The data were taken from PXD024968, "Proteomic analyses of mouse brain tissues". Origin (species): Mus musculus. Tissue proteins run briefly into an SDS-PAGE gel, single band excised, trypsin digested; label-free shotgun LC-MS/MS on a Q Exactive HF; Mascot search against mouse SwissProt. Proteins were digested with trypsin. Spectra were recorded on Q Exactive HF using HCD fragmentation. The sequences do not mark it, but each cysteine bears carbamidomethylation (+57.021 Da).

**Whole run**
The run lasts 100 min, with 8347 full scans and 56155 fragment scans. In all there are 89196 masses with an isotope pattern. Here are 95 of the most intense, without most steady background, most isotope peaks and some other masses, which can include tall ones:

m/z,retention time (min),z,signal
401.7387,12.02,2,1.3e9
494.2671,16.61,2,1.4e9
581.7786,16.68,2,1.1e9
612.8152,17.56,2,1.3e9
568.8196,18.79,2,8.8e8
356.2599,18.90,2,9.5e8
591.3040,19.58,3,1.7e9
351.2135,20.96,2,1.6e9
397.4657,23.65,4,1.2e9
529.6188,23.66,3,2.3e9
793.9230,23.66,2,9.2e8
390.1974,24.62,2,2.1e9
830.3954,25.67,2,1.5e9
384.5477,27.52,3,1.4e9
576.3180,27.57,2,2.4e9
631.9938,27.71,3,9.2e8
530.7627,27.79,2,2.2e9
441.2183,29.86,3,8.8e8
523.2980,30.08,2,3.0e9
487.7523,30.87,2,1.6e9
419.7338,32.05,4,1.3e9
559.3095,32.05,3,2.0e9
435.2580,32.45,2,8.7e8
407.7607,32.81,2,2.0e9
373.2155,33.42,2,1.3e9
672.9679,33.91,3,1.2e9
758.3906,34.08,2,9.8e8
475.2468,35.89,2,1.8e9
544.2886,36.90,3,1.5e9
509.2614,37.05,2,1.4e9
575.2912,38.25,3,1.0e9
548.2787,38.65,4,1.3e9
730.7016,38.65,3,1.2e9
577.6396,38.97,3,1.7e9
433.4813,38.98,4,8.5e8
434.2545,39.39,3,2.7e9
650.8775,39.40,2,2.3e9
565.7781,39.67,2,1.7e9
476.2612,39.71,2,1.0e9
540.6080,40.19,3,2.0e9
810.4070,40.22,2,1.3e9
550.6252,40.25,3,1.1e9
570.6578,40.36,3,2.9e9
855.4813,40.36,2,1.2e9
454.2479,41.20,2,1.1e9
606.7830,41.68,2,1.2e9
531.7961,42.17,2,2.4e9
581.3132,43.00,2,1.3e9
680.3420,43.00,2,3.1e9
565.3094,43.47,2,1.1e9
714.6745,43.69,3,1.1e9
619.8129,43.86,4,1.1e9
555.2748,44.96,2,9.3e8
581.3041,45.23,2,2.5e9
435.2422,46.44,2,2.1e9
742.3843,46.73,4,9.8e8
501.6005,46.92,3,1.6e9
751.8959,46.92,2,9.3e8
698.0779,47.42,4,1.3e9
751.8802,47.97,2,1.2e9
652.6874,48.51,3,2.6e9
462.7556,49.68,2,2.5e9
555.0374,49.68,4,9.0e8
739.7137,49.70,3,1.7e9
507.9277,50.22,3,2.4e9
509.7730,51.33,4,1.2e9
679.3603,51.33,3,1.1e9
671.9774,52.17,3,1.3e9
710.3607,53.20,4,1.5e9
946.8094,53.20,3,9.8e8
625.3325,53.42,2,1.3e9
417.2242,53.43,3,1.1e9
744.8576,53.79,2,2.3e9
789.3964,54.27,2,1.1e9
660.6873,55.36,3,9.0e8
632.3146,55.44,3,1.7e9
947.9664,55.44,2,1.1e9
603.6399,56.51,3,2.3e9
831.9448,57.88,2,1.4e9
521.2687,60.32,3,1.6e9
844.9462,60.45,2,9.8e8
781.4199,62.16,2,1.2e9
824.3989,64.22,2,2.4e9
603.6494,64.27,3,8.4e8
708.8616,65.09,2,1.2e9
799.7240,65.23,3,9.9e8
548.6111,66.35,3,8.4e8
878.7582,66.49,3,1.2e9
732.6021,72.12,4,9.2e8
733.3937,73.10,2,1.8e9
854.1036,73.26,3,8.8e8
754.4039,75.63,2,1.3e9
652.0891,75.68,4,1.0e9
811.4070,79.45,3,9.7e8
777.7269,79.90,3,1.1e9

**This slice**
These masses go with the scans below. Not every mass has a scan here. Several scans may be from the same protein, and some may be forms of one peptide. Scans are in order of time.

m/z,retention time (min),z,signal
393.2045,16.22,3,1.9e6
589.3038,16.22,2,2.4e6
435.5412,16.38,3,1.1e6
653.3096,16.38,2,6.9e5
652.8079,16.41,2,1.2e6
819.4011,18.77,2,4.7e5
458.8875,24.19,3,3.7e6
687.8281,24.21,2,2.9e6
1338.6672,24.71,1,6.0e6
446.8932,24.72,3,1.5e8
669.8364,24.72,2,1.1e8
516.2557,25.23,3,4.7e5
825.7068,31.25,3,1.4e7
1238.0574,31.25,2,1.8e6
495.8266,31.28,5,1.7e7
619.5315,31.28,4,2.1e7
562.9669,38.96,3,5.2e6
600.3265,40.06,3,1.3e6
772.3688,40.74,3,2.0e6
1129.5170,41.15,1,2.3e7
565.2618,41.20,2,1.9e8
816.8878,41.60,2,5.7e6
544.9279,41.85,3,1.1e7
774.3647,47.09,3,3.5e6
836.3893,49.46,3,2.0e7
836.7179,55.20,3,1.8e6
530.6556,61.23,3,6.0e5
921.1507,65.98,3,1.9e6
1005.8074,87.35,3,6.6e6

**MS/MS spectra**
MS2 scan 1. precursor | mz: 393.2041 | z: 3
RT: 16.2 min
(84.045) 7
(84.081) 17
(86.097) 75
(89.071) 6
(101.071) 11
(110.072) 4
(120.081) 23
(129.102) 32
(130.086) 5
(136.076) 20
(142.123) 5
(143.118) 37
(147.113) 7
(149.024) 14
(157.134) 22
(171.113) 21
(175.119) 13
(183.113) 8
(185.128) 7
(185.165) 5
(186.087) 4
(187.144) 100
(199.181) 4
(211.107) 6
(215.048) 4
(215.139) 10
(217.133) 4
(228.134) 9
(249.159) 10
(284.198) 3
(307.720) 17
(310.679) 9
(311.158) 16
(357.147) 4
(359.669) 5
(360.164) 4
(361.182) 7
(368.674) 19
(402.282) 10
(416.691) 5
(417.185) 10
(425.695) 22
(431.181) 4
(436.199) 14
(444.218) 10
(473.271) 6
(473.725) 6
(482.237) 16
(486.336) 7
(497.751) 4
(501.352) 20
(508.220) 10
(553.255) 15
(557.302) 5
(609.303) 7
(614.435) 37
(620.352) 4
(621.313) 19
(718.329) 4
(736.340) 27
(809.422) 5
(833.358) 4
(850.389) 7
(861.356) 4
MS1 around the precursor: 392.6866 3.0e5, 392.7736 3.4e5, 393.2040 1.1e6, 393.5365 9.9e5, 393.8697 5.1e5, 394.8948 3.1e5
Annotation:
  175.119 y1+ +R
  436.199 y3+ +TC
  621.313 y5+ +GK
  311.158 y5++
  736.340 y6+ +N[Deamidated]
  368.674 y6++
  850.389 y7+ +N
  425.695 y7++
  482.237 y8++ +L
  215.139 b2+ +TI
  718.329 y6-H2O+
  359.669 y6-H2O++
  360.164 y6-NH3++
  833.358 y7-NH3+
  416.691 y7-H2O++
  417.185 y7-NH3++
  473.725 y8-NH3++
  187.144 a2+
  228.134 internal-LN
  84.081 imm. K-NH3
  86.097 imm. L/I
Suggested sequence: TILNN[Deamidated]GKTCR - secure

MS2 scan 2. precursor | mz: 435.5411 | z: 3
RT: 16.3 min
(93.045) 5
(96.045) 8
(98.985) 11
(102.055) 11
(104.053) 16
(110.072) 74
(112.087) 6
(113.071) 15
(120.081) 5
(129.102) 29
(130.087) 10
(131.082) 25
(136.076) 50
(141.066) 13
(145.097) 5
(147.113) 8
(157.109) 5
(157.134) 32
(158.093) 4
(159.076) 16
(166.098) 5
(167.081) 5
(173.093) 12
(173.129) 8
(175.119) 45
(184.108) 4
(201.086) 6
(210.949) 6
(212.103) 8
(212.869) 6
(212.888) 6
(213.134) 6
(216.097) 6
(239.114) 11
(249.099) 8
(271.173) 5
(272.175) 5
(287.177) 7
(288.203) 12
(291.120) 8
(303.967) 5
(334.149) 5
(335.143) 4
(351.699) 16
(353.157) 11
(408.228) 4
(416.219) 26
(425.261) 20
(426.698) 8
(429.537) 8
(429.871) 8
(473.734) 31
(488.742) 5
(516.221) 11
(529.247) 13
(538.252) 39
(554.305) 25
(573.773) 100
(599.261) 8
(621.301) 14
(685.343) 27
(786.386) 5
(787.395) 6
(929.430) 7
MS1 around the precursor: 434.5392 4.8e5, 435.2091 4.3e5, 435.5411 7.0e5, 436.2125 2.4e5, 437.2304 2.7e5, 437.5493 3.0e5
Annotation:
  175.119 y1+ +R
  287.177 y4++ +RLE
  351.699 y5++ +E
  416.219 y6++ +E
  473.734 y7++ +D
  538.252 y8++ +E
  573.773 y9++ +A
  159.076 b2+ +GT
  157.109 y1-H2O+
  158.093 y1-NH3+
  929.430 y7-NH3+
  529.247 y8-H2O++
  141.066 b2-H2O+
  212.103 b3-H2O+
  131.082 a2+
  429.537 prec-H2O+++
  102.055 imm. E
  112.087 imm. R-NH3
  429.871 prec-H2O+++ iso1
Suggested sequence: GTAEDEERLER - secure
Likely also present: HTNYTMEHIR [z=3] - b2+ 239.114, y2+ 288.203, b3+ 353.157, y3+ 425.261, b4+ 516.221, y4+ 554.305, y5+ 685.343

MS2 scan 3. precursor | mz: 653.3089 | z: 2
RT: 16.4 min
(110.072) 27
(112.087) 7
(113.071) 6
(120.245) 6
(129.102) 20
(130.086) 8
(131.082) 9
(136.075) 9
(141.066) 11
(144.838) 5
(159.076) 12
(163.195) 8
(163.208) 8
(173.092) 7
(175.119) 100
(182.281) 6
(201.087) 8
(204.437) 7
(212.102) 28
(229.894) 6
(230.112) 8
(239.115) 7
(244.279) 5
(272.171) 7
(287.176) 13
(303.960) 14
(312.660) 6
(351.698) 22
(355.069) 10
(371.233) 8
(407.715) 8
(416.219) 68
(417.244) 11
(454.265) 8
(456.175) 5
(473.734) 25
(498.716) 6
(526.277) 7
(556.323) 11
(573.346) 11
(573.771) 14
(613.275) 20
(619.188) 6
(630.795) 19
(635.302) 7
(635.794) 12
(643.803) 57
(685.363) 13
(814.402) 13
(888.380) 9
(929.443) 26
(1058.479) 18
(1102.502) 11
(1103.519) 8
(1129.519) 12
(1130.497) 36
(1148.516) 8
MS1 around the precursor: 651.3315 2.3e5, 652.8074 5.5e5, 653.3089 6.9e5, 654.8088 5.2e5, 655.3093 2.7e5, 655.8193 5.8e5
Annotation:
  175.119 y1+ +R
  417.244 y3+ +LE
  573.346 y4+ +R
  351.698 y5++ +E
  416.219 y6++ +E
  473.734 y7++ +D
  573.771 y9++ +AE
  159.076 b2+ +GT
  230.112 b3+ +A
  888.380 b8+
  1130.497 b10+ +LE
  556.323 y4-NH3+
  685.363 y5-NH3+
  814.402 y6-NH3+
  929.443 y7-NH3+
  1058.479 y8-NH3+
  1129.519 y9-NH3+
  141.066 b2-H2O+
  212.102 b3-H2O+
  456.175 b5-H2O+
  131.082 a2+
  1102.502 a10+
  643.803 prec-H2O++
  173.092 internal-TA
  201.087 internal-AE
  112.087 imm. R-NH3
Suggested sequence: GTAEDEERLER with an M+1 precursor - secure

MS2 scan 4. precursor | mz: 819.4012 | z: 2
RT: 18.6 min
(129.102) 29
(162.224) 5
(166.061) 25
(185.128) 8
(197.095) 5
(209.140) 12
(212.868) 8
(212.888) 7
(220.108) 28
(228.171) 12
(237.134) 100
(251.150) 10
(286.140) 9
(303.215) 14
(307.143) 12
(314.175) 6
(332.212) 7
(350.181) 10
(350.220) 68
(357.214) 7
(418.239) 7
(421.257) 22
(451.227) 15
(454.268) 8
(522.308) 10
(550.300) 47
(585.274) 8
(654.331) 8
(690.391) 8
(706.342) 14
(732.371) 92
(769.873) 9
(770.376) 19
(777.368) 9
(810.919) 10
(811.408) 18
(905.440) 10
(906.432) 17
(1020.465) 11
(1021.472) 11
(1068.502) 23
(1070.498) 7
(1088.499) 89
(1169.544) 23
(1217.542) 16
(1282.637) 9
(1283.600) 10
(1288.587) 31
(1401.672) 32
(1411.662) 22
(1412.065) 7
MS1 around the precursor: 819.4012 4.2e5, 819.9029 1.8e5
Annotation:
  307.143 y2+ +CK
  732.371 y6+
  1088.499 y10+
  1217.542 y11+ +E
  1288.587 y12+ +A
  1401.672 y13+ +L
  769.873 y14++ +H
  237.134 b2+ +VH
  350.220 b3+ +L
  421.257 b4+ +A
  550.300 b5+ +E
  906.432 b9+
  129.102 y1-H2O+
  1070.498 y10-H2O+
  332.212 b3-H2O+
  209.140 a2+
  522.308 a5+
  185.128 internal-LA
  251.150 internal-HL
  451.227 internal-HLAE
Suggested sequence: VHLAEPSGDPAKECK - secure
Likely also present: VKELTYQTEEDRK [z=2] - b2+ 228.171, y2+ 303.215, b3+ 357.214, y3+ 418.239, y7+ 905.440, y8+ 1068.502, y9+ 1169.544, y10+ 1282.637

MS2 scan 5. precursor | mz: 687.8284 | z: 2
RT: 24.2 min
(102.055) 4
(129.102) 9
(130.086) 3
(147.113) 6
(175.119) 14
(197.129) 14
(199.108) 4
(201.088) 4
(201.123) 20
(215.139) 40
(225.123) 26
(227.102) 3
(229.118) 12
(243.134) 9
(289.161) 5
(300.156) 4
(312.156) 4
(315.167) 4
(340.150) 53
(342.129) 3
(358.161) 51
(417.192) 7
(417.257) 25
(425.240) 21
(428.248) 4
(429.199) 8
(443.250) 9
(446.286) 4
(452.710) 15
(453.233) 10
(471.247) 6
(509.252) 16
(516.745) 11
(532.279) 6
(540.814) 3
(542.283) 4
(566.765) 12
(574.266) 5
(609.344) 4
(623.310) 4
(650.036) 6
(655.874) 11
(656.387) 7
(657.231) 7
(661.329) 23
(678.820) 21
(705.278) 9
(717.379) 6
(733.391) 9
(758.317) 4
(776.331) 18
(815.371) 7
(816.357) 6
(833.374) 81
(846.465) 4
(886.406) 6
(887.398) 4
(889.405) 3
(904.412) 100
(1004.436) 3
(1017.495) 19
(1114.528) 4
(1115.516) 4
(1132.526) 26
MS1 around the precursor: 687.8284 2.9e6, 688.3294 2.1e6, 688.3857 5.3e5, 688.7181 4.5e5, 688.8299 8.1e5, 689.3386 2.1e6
Annotation:
  147.113 y1+ +K
  417.257 y3+ +NR
  532.279 y4+ +D
  661.329 y5+ +E
  833.374 y7+ +GD
  417.192 y7++
  904.412 y8+ +A
  452.710 y8++
  1017.495 y9+ +I
  509.252 y9++
  1132.526 y10+ +D
  566.765 y10++
  623.310 y11++ +L
  243.134 b2+ +EL
  358.161 b3+ +D
  471.247 b4+ +I
  542.283 b5+ +A
  129.102 y1-H2O+
  130.086 y1-NH3+
  815.371 y7-H2O+
  816.357 y7-NH3+
  886.406 y8-H2O+
  225.123 b2-H2O+
  340.150 b3-H2O+
  453.233 b4-H2O+
  102.055 a1+
  215.139 a2+
  443.250 a4+
  678.820 prec-H2O++
  201.123 internal-LD-CO
  229.118 internal-LD
  300.156 internal-DIA
Suggested sequence: ELDIAGDEDNRK - secure

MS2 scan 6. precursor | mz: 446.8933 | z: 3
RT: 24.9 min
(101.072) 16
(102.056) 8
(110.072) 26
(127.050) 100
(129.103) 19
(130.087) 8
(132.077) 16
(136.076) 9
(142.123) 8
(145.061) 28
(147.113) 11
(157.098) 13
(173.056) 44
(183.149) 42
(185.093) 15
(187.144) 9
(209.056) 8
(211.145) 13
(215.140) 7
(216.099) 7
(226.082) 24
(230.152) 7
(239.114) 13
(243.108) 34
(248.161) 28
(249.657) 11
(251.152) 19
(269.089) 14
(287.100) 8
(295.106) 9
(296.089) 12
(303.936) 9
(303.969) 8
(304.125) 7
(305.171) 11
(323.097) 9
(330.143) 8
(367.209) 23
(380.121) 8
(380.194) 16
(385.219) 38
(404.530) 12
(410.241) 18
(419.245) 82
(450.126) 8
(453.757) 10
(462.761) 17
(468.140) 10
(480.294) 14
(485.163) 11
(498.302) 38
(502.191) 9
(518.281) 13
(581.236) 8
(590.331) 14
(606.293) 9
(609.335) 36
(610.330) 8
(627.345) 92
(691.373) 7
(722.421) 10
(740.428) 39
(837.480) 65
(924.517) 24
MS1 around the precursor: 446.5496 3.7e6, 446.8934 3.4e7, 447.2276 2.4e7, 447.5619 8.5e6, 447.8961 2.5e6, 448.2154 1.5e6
Annotation:
  147.113 y1+ +K
  248.161 y2+ +T
  385.219 y3+ +H
  498.302 y4+ +L
  249.657 y4++
  627.345 y5+ +E
  740.428 y6+ +I
  837.480 y7+ +P
  419.245 y7++
  924.517 y8+ +S
  462.761 y8++
  173.056 b2+ +GD
  287.100 b3+ +N
  502.191 b5+ +QS
  129.103 y1-H2O+
  130.087 y1-NH3+
  230.152 y2-H2O+
  367.209 y3-H2O+
  480.294 y4-H2O+
  609.335 y5-H2O+
  305.171 y5-H2O++
  722.421 y6-H2O+
  410.241 y7-H2O++
  453.757 y8-H2O++
  518.281 y9-NH3++
  269.089 b3-H2O+
  485.163 b5-NH3+
  581.236 b6-H2O+
  145.061 a2+
  157.098 internal-SP-CO
  183.149 internal-PI-CO
  185.093 internal-SP
  211.145 internal-PI
  216.099 internal-QS
  239.114 internal-HT
  243.108 internal-NQ
  251.152 internal-LH
  330.143 internal-NQS
  380.194 internal-ELH
  590.331 internal-PIELH
  691.373 internal-PIELHT
  101.072 imm. Q
  102.056 imm. E
  110.072 imm. H
Suggested sequence: GDNQSPIELHTK - secure

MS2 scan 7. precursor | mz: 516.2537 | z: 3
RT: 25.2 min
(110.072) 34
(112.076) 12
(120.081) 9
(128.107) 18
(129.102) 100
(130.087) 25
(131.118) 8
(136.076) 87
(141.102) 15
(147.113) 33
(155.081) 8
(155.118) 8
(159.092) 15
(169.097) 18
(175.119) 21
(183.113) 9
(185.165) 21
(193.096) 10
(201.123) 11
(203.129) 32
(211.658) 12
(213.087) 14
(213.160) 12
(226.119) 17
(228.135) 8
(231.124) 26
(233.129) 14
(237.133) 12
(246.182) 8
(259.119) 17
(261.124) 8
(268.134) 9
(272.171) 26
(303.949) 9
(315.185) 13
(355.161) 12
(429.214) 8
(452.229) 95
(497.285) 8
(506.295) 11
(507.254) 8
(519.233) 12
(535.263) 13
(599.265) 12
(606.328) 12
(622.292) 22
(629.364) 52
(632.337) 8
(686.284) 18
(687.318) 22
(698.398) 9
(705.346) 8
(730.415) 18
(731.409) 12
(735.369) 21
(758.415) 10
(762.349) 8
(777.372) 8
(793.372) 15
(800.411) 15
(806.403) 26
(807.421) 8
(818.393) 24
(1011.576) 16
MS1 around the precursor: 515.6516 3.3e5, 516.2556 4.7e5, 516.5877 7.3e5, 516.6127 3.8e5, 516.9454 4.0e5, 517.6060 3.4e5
Annotation:
  175.119 y1+ +R
  452.229 y4+ +GYG
  599.265 y5+ +M[Oxidation]
  686.284 y6+ +S
  698.398 b6+
  535.263 y5-CH4SO+
  622.292 y6-CH4SO+
  110.072 imm. H
  136.076 imm. Y
Suggested sequence: KIHVYGYSM[Oxidation]GYGR - probable

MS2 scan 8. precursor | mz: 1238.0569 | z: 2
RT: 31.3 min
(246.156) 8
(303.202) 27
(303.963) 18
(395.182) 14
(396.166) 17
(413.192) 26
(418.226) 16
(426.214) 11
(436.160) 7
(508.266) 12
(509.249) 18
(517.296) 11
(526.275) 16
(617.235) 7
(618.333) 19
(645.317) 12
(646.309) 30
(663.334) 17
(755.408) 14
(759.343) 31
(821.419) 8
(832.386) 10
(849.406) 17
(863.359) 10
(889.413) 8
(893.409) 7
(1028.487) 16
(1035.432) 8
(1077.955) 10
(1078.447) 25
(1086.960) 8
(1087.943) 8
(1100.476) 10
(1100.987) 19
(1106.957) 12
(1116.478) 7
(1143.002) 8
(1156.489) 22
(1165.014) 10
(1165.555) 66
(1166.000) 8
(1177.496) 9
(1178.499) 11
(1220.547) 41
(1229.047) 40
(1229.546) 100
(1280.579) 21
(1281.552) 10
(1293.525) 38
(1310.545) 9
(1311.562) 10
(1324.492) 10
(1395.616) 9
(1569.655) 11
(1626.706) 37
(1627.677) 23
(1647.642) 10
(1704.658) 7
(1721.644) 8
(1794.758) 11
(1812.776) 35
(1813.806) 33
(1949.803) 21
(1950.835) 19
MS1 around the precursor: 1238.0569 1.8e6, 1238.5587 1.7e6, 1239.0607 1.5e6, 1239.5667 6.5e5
Annotation:
  303.202 y3+ +GVK
  418.226 y4+ +D
  517.296 y5+ +V
  755.408 y7+ +HT
  1028.487 y10+ +GSE
  1165.555 y11+ +H
  1280.579 y12+ +D
  1395.616 y13+ +D
  1569.655 y15+ +SS
  1626.706 y16+ +G
  1812.776 y17+ +W
  1949.803 y18+ +H
  1100.476 y20++ +HL
  413.192 b3+ +QFH
  526.275 b4+ +L
  663.334 b5+ +H
  849.406 b6+ +W
  1310.545 b11+
  1086.960 b19++
  1165.014 b21++ +GV
  1794.758 y17-H2O+
  395.182 b3-H2O+
  396.166 b3-NH3+
  508.266 b4-H2O+
  509.249 b4-NH3+
  645.317 b5-H2O+
  646.309 b5-NH3+
  832.386 b6-NH3+
  889.413 b7-NH3+
  1177.496 b10-H2O+
  1178.499 b10-NH3+
  1293.525 b11-NH3+
  1077.955 b19-H2O++
  1078.447 b19-NH3++
  1106.957 b20-NH3++
  1156.489 b21-NH3++
  821.419 a6+
  1229.047 prec-H2O++
  1229.546 prec-NH3++
  1100.987 y20++ iso1
Suggested sequence: QFHLHWGSSDDHGSEHTVDGVK - secure

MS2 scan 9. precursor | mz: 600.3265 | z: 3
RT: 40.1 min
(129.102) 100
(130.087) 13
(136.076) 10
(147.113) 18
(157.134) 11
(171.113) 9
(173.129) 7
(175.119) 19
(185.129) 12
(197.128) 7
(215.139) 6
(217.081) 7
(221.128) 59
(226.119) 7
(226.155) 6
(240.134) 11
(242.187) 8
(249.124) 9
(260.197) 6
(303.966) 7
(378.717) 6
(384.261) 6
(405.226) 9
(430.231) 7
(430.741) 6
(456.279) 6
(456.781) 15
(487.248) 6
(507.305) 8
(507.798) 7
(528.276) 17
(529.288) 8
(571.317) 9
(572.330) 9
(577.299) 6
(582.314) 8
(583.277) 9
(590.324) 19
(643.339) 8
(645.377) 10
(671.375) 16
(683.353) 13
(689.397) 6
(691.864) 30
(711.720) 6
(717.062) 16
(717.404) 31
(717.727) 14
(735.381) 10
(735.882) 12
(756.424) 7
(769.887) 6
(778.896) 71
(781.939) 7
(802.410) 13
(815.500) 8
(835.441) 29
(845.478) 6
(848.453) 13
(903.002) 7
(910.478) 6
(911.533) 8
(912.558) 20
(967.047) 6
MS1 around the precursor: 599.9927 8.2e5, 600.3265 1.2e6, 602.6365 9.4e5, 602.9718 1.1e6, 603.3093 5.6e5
Annotation:
  175.119 y1+ +R
  405.226 y3+ +MV
  430.741 y7++
  643.339 y11++
  691.864 y12++ +P
  735.381 y13++ +S
  778.896 y14++ +S
  835.441 y15++ +L
  242.187 b2+ +KL
  683.353 y12-NH3++
  769.887 y14-H2O++
  735.882 y13++ iso1
Suggested sequence: KLSSPPQAEAIRDMVR with an M+1 precursor - secure

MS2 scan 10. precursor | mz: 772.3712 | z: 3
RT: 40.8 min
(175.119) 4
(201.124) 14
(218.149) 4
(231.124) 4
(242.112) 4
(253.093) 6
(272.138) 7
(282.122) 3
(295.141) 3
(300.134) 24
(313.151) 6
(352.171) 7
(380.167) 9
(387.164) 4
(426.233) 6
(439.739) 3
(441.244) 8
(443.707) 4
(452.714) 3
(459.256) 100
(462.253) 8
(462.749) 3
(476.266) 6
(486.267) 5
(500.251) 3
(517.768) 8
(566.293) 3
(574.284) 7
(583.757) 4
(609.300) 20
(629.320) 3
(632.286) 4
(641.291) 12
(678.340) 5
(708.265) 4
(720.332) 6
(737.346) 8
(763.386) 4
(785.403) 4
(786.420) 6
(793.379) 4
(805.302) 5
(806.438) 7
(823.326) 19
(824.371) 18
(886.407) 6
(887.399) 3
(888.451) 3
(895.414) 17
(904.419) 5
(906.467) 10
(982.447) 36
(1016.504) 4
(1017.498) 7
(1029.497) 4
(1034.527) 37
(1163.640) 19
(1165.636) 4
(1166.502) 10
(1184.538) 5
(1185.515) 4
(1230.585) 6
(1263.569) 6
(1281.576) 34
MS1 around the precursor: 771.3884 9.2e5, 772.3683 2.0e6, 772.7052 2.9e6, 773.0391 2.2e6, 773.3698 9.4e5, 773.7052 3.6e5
Annotation: none made
Suggested sequence: no reliable match

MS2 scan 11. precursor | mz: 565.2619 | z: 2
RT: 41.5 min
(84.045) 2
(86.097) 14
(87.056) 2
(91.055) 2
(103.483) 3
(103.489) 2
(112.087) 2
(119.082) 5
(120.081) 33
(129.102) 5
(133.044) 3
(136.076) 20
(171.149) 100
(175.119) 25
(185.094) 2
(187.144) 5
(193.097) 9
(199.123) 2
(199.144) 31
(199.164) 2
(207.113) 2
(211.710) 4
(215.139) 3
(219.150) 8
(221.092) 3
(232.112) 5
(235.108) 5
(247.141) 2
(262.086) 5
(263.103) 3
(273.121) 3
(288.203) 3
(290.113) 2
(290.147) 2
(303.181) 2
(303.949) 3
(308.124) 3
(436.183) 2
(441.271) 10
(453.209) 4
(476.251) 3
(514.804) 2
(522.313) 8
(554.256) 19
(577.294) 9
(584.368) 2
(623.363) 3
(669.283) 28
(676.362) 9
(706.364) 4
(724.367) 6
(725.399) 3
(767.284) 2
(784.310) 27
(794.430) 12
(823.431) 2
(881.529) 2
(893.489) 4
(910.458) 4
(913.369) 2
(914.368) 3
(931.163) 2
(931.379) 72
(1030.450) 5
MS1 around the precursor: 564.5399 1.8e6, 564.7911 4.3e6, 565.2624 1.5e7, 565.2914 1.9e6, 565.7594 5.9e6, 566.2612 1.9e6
Annotation:
  175.119 y1+ +R
  290.147 y2+ +D
  453.209 y3+ +Y
  554.256 y4+ +T
  669.283 y5+ +D
  784.310 y6+ +D
  931.379 y7+ +F
  1030.450 y8+ +V
  199.144 b2+ +VV
  273.121 y2-NH3+
  436.183 y3-NH3+
  767.284 y6-NH3+
  913.369 y7-H2O+
  171.149 a2+
  235.108 internal-FD-CO
  263.103 internal-FD
  112.087 imm. R-NH3
  120.081 imm. F
  136.076 imm. Y
  914.368 y7-H2O+ iso1
Suggested sequence: VVFDDTYDR - secure
Likely also present: GYSFVTTAER [z=2] - b2+ 221.092, b3+ 308.124, y5+ 577.294, y6+ 676.362, y7+ 823.431, y8+ 910.458

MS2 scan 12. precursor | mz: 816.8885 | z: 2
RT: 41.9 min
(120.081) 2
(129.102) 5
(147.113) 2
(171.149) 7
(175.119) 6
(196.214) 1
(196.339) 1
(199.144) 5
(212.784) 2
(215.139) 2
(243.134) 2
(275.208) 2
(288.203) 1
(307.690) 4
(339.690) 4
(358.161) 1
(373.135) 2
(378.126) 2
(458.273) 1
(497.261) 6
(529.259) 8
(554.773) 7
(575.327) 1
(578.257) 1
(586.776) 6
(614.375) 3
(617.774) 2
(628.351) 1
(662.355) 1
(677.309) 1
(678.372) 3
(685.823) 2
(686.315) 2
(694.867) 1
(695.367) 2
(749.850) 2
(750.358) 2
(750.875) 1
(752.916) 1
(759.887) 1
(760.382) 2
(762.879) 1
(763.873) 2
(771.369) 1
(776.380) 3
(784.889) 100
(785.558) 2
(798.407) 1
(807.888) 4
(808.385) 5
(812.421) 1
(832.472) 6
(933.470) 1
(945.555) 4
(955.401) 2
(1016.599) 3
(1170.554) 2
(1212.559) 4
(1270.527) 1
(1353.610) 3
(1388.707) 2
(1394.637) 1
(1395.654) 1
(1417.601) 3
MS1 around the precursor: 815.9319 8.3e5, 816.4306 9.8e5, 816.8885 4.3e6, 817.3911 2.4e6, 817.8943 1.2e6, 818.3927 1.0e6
Annotation:
  175.119 y1+ +R
  288.203 y2+ +L
  678.372 y5+ +RSM[Oxidation]
  529.259 y8++ +TYD
  586.776 y9++ +D
  199.144 b2+ +VV
  677.309 b6+
  955.401 b8+ +YD
  458.273 y4-CH4SO+
  614.375 y5-CH4SO+
  776.380 y6-NH3+
  497.261 y8-CH4SO++
  554.773 y9-CH4SO++
  578.257 y9-NH3++
  1270.527 y10-NH3+
  1417.601 y11-NH3+
  171.149 a2+
  784.889 prec-CH4SO++
  807.888 prec-H2O++
  120.081 imm. F
  808.385 prec-H2O++ iso1
Suggested sequence: VVFDDTYDRSM[Oxidation]LR - secure
Likely also present: IEDEQALGMQLQKK [z=2] - y1+ 147.113, b2+ 243.134, y2+ 275.208, b3+ 358.161, y7+ 832.472, y8+ 945.555, y9+ 1016.599

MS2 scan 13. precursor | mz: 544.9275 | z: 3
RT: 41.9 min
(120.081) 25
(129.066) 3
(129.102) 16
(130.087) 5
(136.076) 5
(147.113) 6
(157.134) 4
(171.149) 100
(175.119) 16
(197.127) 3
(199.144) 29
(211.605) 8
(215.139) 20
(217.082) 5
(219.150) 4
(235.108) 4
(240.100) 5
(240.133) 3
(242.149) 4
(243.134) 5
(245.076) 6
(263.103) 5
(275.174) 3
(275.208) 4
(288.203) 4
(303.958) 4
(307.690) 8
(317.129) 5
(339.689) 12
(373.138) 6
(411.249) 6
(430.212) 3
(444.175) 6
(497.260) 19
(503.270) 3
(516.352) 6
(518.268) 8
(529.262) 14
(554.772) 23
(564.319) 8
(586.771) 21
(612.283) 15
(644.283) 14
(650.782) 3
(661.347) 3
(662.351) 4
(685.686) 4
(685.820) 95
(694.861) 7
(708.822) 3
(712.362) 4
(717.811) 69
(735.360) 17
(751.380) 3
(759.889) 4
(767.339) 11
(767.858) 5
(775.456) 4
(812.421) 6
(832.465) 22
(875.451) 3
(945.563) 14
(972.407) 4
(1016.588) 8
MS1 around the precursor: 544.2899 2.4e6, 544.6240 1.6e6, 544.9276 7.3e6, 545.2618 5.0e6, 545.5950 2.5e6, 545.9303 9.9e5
Same neutral mass as scan 12, in a different charge state and at about the same time. Shared peaks include that scan's b2+, y1+, y2+, y8++ and y9++.
Annotation:
  175.119 y1+ +R
  288.203 y2+ +L
  339.689 y5++ +RSM[Oxidation]
  529.262 y8++ +TYD
  586.771 y9++ +D
  644.283 y10++ +D
  717.811 y11++ +F
  199.144 b2+ +VV
  661.347 y5-NH3+
  307.690 y5-CH4SO++
  497.260 y8-CH4SO++
  554.772 y9-CH4SO++
  612.283 y10-CH4SO++
  685.820 y11-CH4SO++
  708.822 y11-H2O++
  171.149 a2+
  217.082 internal-DT
  235.108 internal-FD-CO
  263.103 internal-FD
  120.081 imm. F
  136.076 imm. Y
Suggested sequence: VVFDDTYDRSM[Oxidation]LR - secure

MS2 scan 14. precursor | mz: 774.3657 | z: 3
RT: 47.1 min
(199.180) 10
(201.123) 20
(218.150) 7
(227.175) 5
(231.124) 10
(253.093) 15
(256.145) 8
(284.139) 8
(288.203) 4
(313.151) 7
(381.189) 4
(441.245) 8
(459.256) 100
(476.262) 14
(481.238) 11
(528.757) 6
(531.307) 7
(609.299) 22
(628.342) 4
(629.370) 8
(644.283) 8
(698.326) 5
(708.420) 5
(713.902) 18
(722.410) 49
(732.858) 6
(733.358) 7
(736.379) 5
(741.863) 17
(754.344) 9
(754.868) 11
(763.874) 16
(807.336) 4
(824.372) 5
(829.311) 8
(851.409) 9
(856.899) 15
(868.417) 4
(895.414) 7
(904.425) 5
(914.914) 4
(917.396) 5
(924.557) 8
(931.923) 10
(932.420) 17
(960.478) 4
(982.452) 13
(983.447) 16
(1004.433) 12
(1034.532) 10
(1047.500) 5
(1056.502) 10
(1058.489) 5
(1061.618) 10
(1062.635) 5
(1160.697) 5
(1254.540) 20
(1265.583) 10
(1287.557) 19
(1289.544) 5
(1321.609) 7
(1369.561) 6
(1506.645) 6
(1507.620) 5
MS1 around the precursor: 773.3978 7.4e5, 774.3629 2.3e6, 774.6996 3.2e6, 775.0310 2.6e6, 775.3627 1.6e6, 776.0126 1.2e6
Annotation: none made
Suggested sequence: no reliable match

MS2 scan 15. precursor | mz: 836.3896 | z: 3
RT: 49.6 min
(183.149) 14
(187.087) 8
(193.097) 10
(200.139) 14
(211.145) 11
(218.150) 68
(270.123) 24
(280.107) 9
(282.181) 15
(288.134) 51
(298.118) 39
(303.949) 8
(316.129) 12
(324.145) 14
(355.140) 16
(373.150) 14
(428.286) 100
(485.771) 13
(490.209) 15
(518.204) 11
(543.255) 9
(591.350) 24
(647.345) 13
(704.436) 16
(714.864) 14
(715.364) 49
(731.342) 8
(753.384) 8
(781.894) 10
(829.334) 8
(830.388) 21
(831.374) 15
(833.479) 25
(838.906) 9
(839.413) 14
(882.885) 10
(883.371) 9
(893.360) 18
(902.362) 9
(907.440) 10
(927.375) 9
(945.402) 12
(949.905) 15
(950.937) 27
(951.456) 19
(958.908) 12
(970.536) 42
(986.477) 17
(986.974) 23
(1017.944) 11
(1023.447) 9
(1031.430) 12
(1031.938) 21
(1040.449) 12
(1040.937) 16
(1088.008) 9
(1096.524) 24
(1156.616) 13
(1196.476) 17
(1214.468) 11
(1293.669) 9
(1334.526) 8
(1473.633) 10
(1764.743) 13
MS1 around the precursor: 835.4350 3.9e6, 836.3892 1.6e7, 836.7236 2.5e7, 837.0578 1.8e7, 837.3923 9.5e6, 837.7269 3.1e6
Annotation:
  218.150 y2+ +AK
  428.286 y4+ +PI
  591.350 y5+ +Y
  704.436 y6+ +L
  833.479 y7+ +E
  970.536 y8+ +H
  485.771 y8++
  1156.616 y9+ +W
  1293.669 y10+ +H
  647.345 y10++
  753.384 y12++ +PD
  781.894 y13++ +G
  838.906 y14++ +N
  907.440 y15++ +H
  986.477 y17++ +AS
  1096.524 y19++ +GY
  316.129 b2+ +EW
  373.150 b3+ +G
  945.402 b8+
  1214.468 b11+ +GPD
  902.362 b15++
  958.908 b16++ +L
  1040.449 b17++ +Y
  200.139 y2-H2O+
  1088.008 y19-NH3++
  298.118 b2-H2O+
  355.140 b3-H2O+
  518.204 b4-H2O+
  927.375 b8-H2O+
  1196.476 b11-H2O+
  1334.526 b12-NH3+
  829.334 b14-NH3++
  893.360 b15-H2O++
  949.905 b16-H2O++
  1031.430 b17-H2O++
  1031.938 b17-NH3++
  288.134 a2+
  830.388 prec-H2O+++
  183.149 internal-PI-CO
  211.145 internal-PI
  282.181 internal-PIA
  324.145 internal-HW
  543.255 internal-HELY
  839.413 y14++ iso1
  986.974 y17++ iso1
Suggested sequence: EWGYASHNGPDHWHELYPIAK - secure

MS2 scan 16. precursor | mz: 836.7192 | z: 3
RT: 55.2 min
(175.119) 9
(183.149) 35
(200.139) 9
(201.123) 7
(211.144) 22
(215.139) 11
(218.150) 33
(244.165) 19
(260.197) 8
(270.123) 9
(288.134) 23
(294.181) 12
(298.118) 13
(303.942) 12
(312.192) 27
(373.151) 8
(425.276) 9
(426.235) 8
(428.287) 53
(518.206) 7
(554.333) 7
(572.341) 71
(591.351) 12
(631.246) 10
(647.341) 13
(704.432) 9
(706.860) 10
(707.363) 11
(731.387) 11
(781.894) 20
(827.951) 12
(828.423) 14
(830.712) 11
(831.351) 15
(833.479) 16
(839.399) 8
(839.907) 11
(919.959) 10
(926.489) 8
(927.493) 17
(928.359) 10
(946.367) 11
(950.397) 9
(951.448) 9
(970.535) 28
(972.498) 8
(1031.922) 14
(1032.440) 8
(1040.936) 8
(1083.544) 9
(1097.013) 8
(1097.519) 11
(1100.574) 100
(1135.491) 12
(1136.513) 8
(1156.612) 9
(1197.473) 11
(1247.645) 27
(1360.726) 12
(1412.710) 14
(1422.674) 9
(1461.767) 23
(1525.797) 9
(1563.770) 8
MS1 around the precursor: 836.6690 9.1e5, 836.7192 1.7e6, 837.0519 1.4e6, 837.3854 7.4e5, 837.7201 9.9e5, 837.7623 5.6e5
Compared with scan 15, the neutral mass is about 0.99 Da heavier. Recurring here: scan 15's y4+, y5+, y6+, y7+, y8+, y9+, y10++ and y13++. Moved by the same mass, divided by the ion's charge: scan 15's b17++ to 1040.936, y14++ to 839.399, y19++ to 1097.013.
Annotation:
  218.150 y2+ +AK
  428.287 y4+ +PI
  591.351 y5+ +Y
  704.432 y6+ +L
  833.479 y7+ +E
  970.535 y8+ +H
  1156.612 y9+ +W
  647.341 y10++ +H
  781.894 y13++ +GPD
  839.399 y14++ +N[Deamidated]
  951.448 y16++ +SH
  1097.013 y19++ +GYA
  373.151 b3+ +EWG
  831.351 b7+
  946.367 b8+ +N[Deamidated]
  1040.936 b17++
  200.139 y2-H2O+
  201.123 y2-NH3+
  298.118 b2-H2O+
  518.206 b4-H2O+
  928.359 b8-H2O+
  1197.473 b11-H2O+
  950.397 b16-H2O++
  1031.922 b17-H2O++
  288.134 a2+
  830.712 prec-H2O+++
  839.907 y14++ iso1
  1097.519 y19++ iso1
Suggested sequence: EWGYASHN[Deamidated]GPDHWHELYPIAK - secure

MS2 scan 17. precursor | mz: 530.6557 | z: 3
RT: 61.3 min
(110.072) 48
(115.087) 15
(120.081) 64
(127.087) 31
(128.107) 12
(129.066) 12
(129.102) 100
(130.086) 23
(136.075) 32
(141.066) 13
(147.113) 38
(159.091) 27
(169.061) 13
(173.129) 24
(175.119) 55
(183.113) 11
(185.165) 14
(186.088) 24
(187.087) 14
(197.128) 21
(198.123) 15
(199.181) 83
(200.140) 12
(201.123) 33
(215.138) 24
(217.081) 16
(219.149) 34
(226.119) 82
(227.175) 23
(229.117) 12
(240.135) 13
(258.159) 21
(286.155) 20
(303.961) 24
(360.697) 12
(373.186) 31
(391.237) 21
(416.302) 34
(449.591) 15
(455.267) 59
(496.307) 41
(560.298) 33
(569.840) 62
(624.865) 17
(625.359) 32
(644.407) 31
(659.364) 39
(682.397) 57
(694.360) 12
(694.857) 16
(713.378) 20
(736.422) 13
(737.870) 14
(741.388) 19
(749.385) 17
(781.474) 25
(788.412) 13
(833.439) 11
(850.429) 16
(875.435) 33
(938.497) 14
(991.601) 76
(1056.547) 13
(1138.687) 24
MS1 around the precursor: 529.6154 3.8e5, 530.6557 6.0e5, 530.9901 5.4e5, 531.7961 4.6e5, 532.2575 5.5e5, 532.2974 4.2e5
Annotation:
  175.119 y1+ +R
  416.302 y3+ +KI
  644.407 y5+ +LD
  781.474 y6+ +H
  391.237 y6++
  991.601 y8+ +PL
  496.307 y8++
  1138.687 y9+ +F
  569.840 y9++
  682.397 y11++ +PQ
  455.267 y11+++
  227.175 b2+ +LL
  200.140 y3-NH3++
  624.865 y10-H2O++
  625.359 y10-NH3++
  199.181 a2+
  373.186 internal-PQF
  110.072 imm. H
  120.081 imm. F
Suggested sequence: LLPQFPLHLDKIR - secure

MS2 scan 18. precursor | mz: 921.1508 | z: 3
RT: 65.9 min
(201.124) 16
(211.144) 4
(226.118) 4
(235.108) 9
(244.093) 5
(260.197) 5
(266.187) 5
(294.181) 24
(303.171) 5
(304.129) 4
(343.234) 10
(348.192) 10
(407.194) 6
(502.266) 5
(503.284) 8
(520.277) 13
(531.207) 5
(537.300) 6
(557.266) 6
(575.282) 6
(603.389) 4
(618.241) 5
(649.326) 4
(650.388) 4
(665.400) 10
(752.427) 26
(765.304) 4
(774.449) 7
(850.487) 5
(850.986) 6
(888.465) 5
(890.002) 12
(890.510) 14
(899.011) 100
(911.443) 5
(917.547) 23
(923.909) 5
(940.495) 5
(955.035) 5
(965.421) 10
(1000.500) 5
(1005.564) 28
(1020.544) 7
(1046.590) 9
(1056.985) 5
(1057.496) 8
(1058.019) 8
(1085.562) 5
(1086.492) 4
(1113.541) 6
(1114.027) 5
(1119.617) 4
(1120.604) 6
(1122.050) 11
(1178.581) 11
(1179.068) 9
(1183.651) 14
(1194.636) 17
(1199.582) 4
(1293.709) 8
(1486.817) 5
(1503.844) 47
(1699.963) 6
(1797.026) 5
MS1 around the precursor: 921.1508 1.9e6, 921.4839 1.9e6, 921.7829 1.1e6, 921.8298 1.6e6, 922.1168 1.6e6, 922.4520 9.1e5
Annotation:
  343.234 y3+ +PVK
  665.400 y6+ +PPQ
  1194.636 y10+
  1293.709 y11+ +V
  1503.844 y13+ +PL
  752.427 y13++
  1699.963 y15+ +PV
  850.487 y15++
  1797.026 y16+ +P
  899.011 y16++
  1120.604 y20++
  201.124 b2+ +SL
  348.192 b3+ +F
  965.421 b9+
  1486.817 y13-NH3+
  575.282 b6-H2O+
  211.144 internal-PL
  226.118 internal-PQ
  235.108 internal-FS
  244.093 internal-EN
  294.181 internal-PPV
  603.389 internal-PPVPLV
  850.986 y15++ iso1
Suggested sequence: SLFSSAENEPPVPLVGNW[Oxidation]RPPQPVK - outside chance

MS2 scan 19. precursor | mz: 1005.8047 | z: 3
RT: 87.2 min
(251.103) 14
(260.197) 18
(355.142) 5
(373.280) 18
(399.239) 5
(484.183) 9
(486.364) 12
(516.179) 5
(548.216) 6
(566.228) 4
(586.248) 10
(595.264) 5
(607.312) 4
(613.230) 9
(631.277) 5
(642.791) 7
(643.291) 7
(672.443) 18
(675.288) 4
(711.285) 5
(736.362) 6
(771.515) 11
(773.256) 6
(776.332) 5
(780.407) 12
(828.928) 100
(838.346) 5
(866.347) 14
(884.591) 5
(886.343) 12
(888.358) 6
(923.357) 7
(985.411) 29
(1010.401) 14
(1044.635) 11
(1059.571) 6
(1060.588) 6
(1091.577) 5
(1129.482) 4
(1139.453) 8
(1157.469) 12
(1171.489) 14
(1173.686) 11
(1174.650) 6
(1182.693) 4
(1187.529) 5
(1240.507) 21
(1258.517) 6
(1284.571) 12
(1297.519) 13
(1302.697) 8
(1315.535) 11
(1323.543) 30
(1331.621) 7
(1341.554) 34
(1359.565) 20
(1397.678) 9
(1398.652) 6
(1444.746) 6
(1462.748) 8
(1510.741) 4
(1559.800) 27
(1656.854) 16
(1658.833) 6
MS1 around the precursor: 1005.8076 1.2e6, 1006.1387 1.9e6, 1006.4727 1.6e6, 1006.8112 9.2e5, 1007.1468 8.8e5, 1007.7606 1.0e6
Annotation:
  260.197 y2+ +LK
  373.280 y3+ +L
  486.364 y4+ +L
  672.443 y5+ +W
  771.515 y6+ +V
  884.591 y7+ +I
  1044.635 y8+ +C
  1173.686 y9+ +E
  1302.697 y10+ +E
  1462.748 y11+ +C
  1559.800 y12+ +P
  780.407 y12++
  1656.854 y13+ +P
  828.928 y13++
  566.228 b4+
  866.347 b6+ +YH
  923.357 b7+ +G
  1010.401 b8+ +S
  1157.469 b9+ +F
  1258.517 b10+ +T
  1359.565 b11+ +T
  1444.746 y11-H2O+
  548.216 b4-H2O+
  711.285 b5-H2O+
  1139.453 b9-H2O+
  1240.507 b10-H2O+
  1341.554 b11-H2O+
  251.103 a2+
  1129.482 a9+
  355.142 internal-PPC
  399.239 internal-IVW
  484.183 internal-PPCE
  516.179 internal-PCEE
  613.230 internal-PPCEE
  773.256 internal-PPCEEC
Suggested sequence: DYWTYHGSFTTPPCEECIVWLLLK - secure

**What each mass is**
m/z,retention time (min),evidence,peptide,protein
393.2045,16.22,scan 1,TILNN[Deamidated]GKTCR,Ca3
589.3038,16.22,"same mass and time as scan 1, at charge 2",TILNN[Deamidated]GKTCR,Ca3
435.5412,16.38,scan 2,GTAEDEERLER,Carnmt1
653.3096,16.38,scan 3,GTAEDEERLER with an M+1 precursor,Carnmt1
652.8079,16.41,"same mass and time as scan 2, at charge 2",GTAEDEERLER,Carnmt1
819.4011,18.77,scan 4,VHLAEPSGDPAKECK,Phpt1
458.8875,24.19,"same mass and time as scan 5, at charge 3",ELDIAGDEDNRK,Sh3bgr
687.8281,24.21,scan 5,ELDIAGDEDNRK,Sh3bgr
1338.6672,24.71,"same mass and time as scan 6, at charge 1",GDNQSPIELHTK,Ca3
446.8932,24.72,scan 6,GDNQSPIELHTK,Ca3
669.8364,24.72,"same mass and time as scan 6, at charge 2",GDNQSPIELHTK,Ca3
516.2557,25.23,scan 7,KIHVYGYSM[Oxidation]GYGR,Phpt1
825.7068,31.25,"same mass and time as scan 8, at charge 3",QFHLHWGSSDDHGSEHTVDGVK,Ca3
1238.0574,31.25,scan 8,QFHLHWGSSDDHGSEHTVDGVK,Ca3
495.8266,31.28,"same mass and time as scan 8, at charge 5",QFHLHWGSSDDHGSEHTVDGVK,Ca3
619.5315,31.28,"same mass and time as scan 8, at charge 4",QFHLHWGSSDDHGSEHTVDGVK,Ca3
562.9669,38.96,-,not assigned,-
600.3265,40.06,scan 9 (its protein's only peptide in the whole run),KLSSPPQAEAIRDMVR with an M+1 precursor,Smyd2 (rests on one peptide)
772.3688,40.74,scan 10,not assigned,-
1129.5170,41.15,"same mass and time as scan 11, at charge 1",VVFDDTYDR,Ca3
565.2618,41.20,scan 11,VVFDDTYDR,Ca3
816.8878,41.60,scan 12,VVFDDTYDRSM[Oxidation]LR,Ca3
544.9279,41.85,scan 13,VVFDDTYDRSM[Oxidation]LR,Ca3
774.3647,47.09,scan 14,not assigned,-
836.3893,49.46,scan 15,EWGYASHNGPDHWHELYPIAK,Ca3
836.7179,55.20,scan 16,EWGYASHN[Deamidated]GPDHWHELYPIAK,Ca3
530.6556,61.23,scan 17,LLPQFPLHLDKIR,Carnmt1
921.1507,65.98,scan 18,SLFSSAENEPPVPLVGNW[Oxidation]RPPQPVK (only a guess),"Ca3, if the peptide is right"
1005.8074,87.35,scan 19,DYWTYHGSFTTPPCEECIVWLLLK,Ca3

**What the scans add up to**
- Scans 1, 6, 8, 11, 12, 13, 15, 16 and 19: 7 peptides of Carbonic anhydrase 3 (Ca3, P16015). These scans cover residues 4-36, 58-80, 92-113 and 189-212 of its 260 residues. Scan 18 may belong here too.
- Scans 2, 3 and 17: 2 peptides of Carnosine N-methyltransferase (Carnmt1, Q80UY1). These scans cover residues 44-54 and 92-104 of its 400 residues.
- Scans 4 and 7: 2 peptides of 14 kDa phosphohistidine phosphatase (Phpt1, Q9DAK9). These scans cover residues 26-40 and 86-98 of its 124 residues.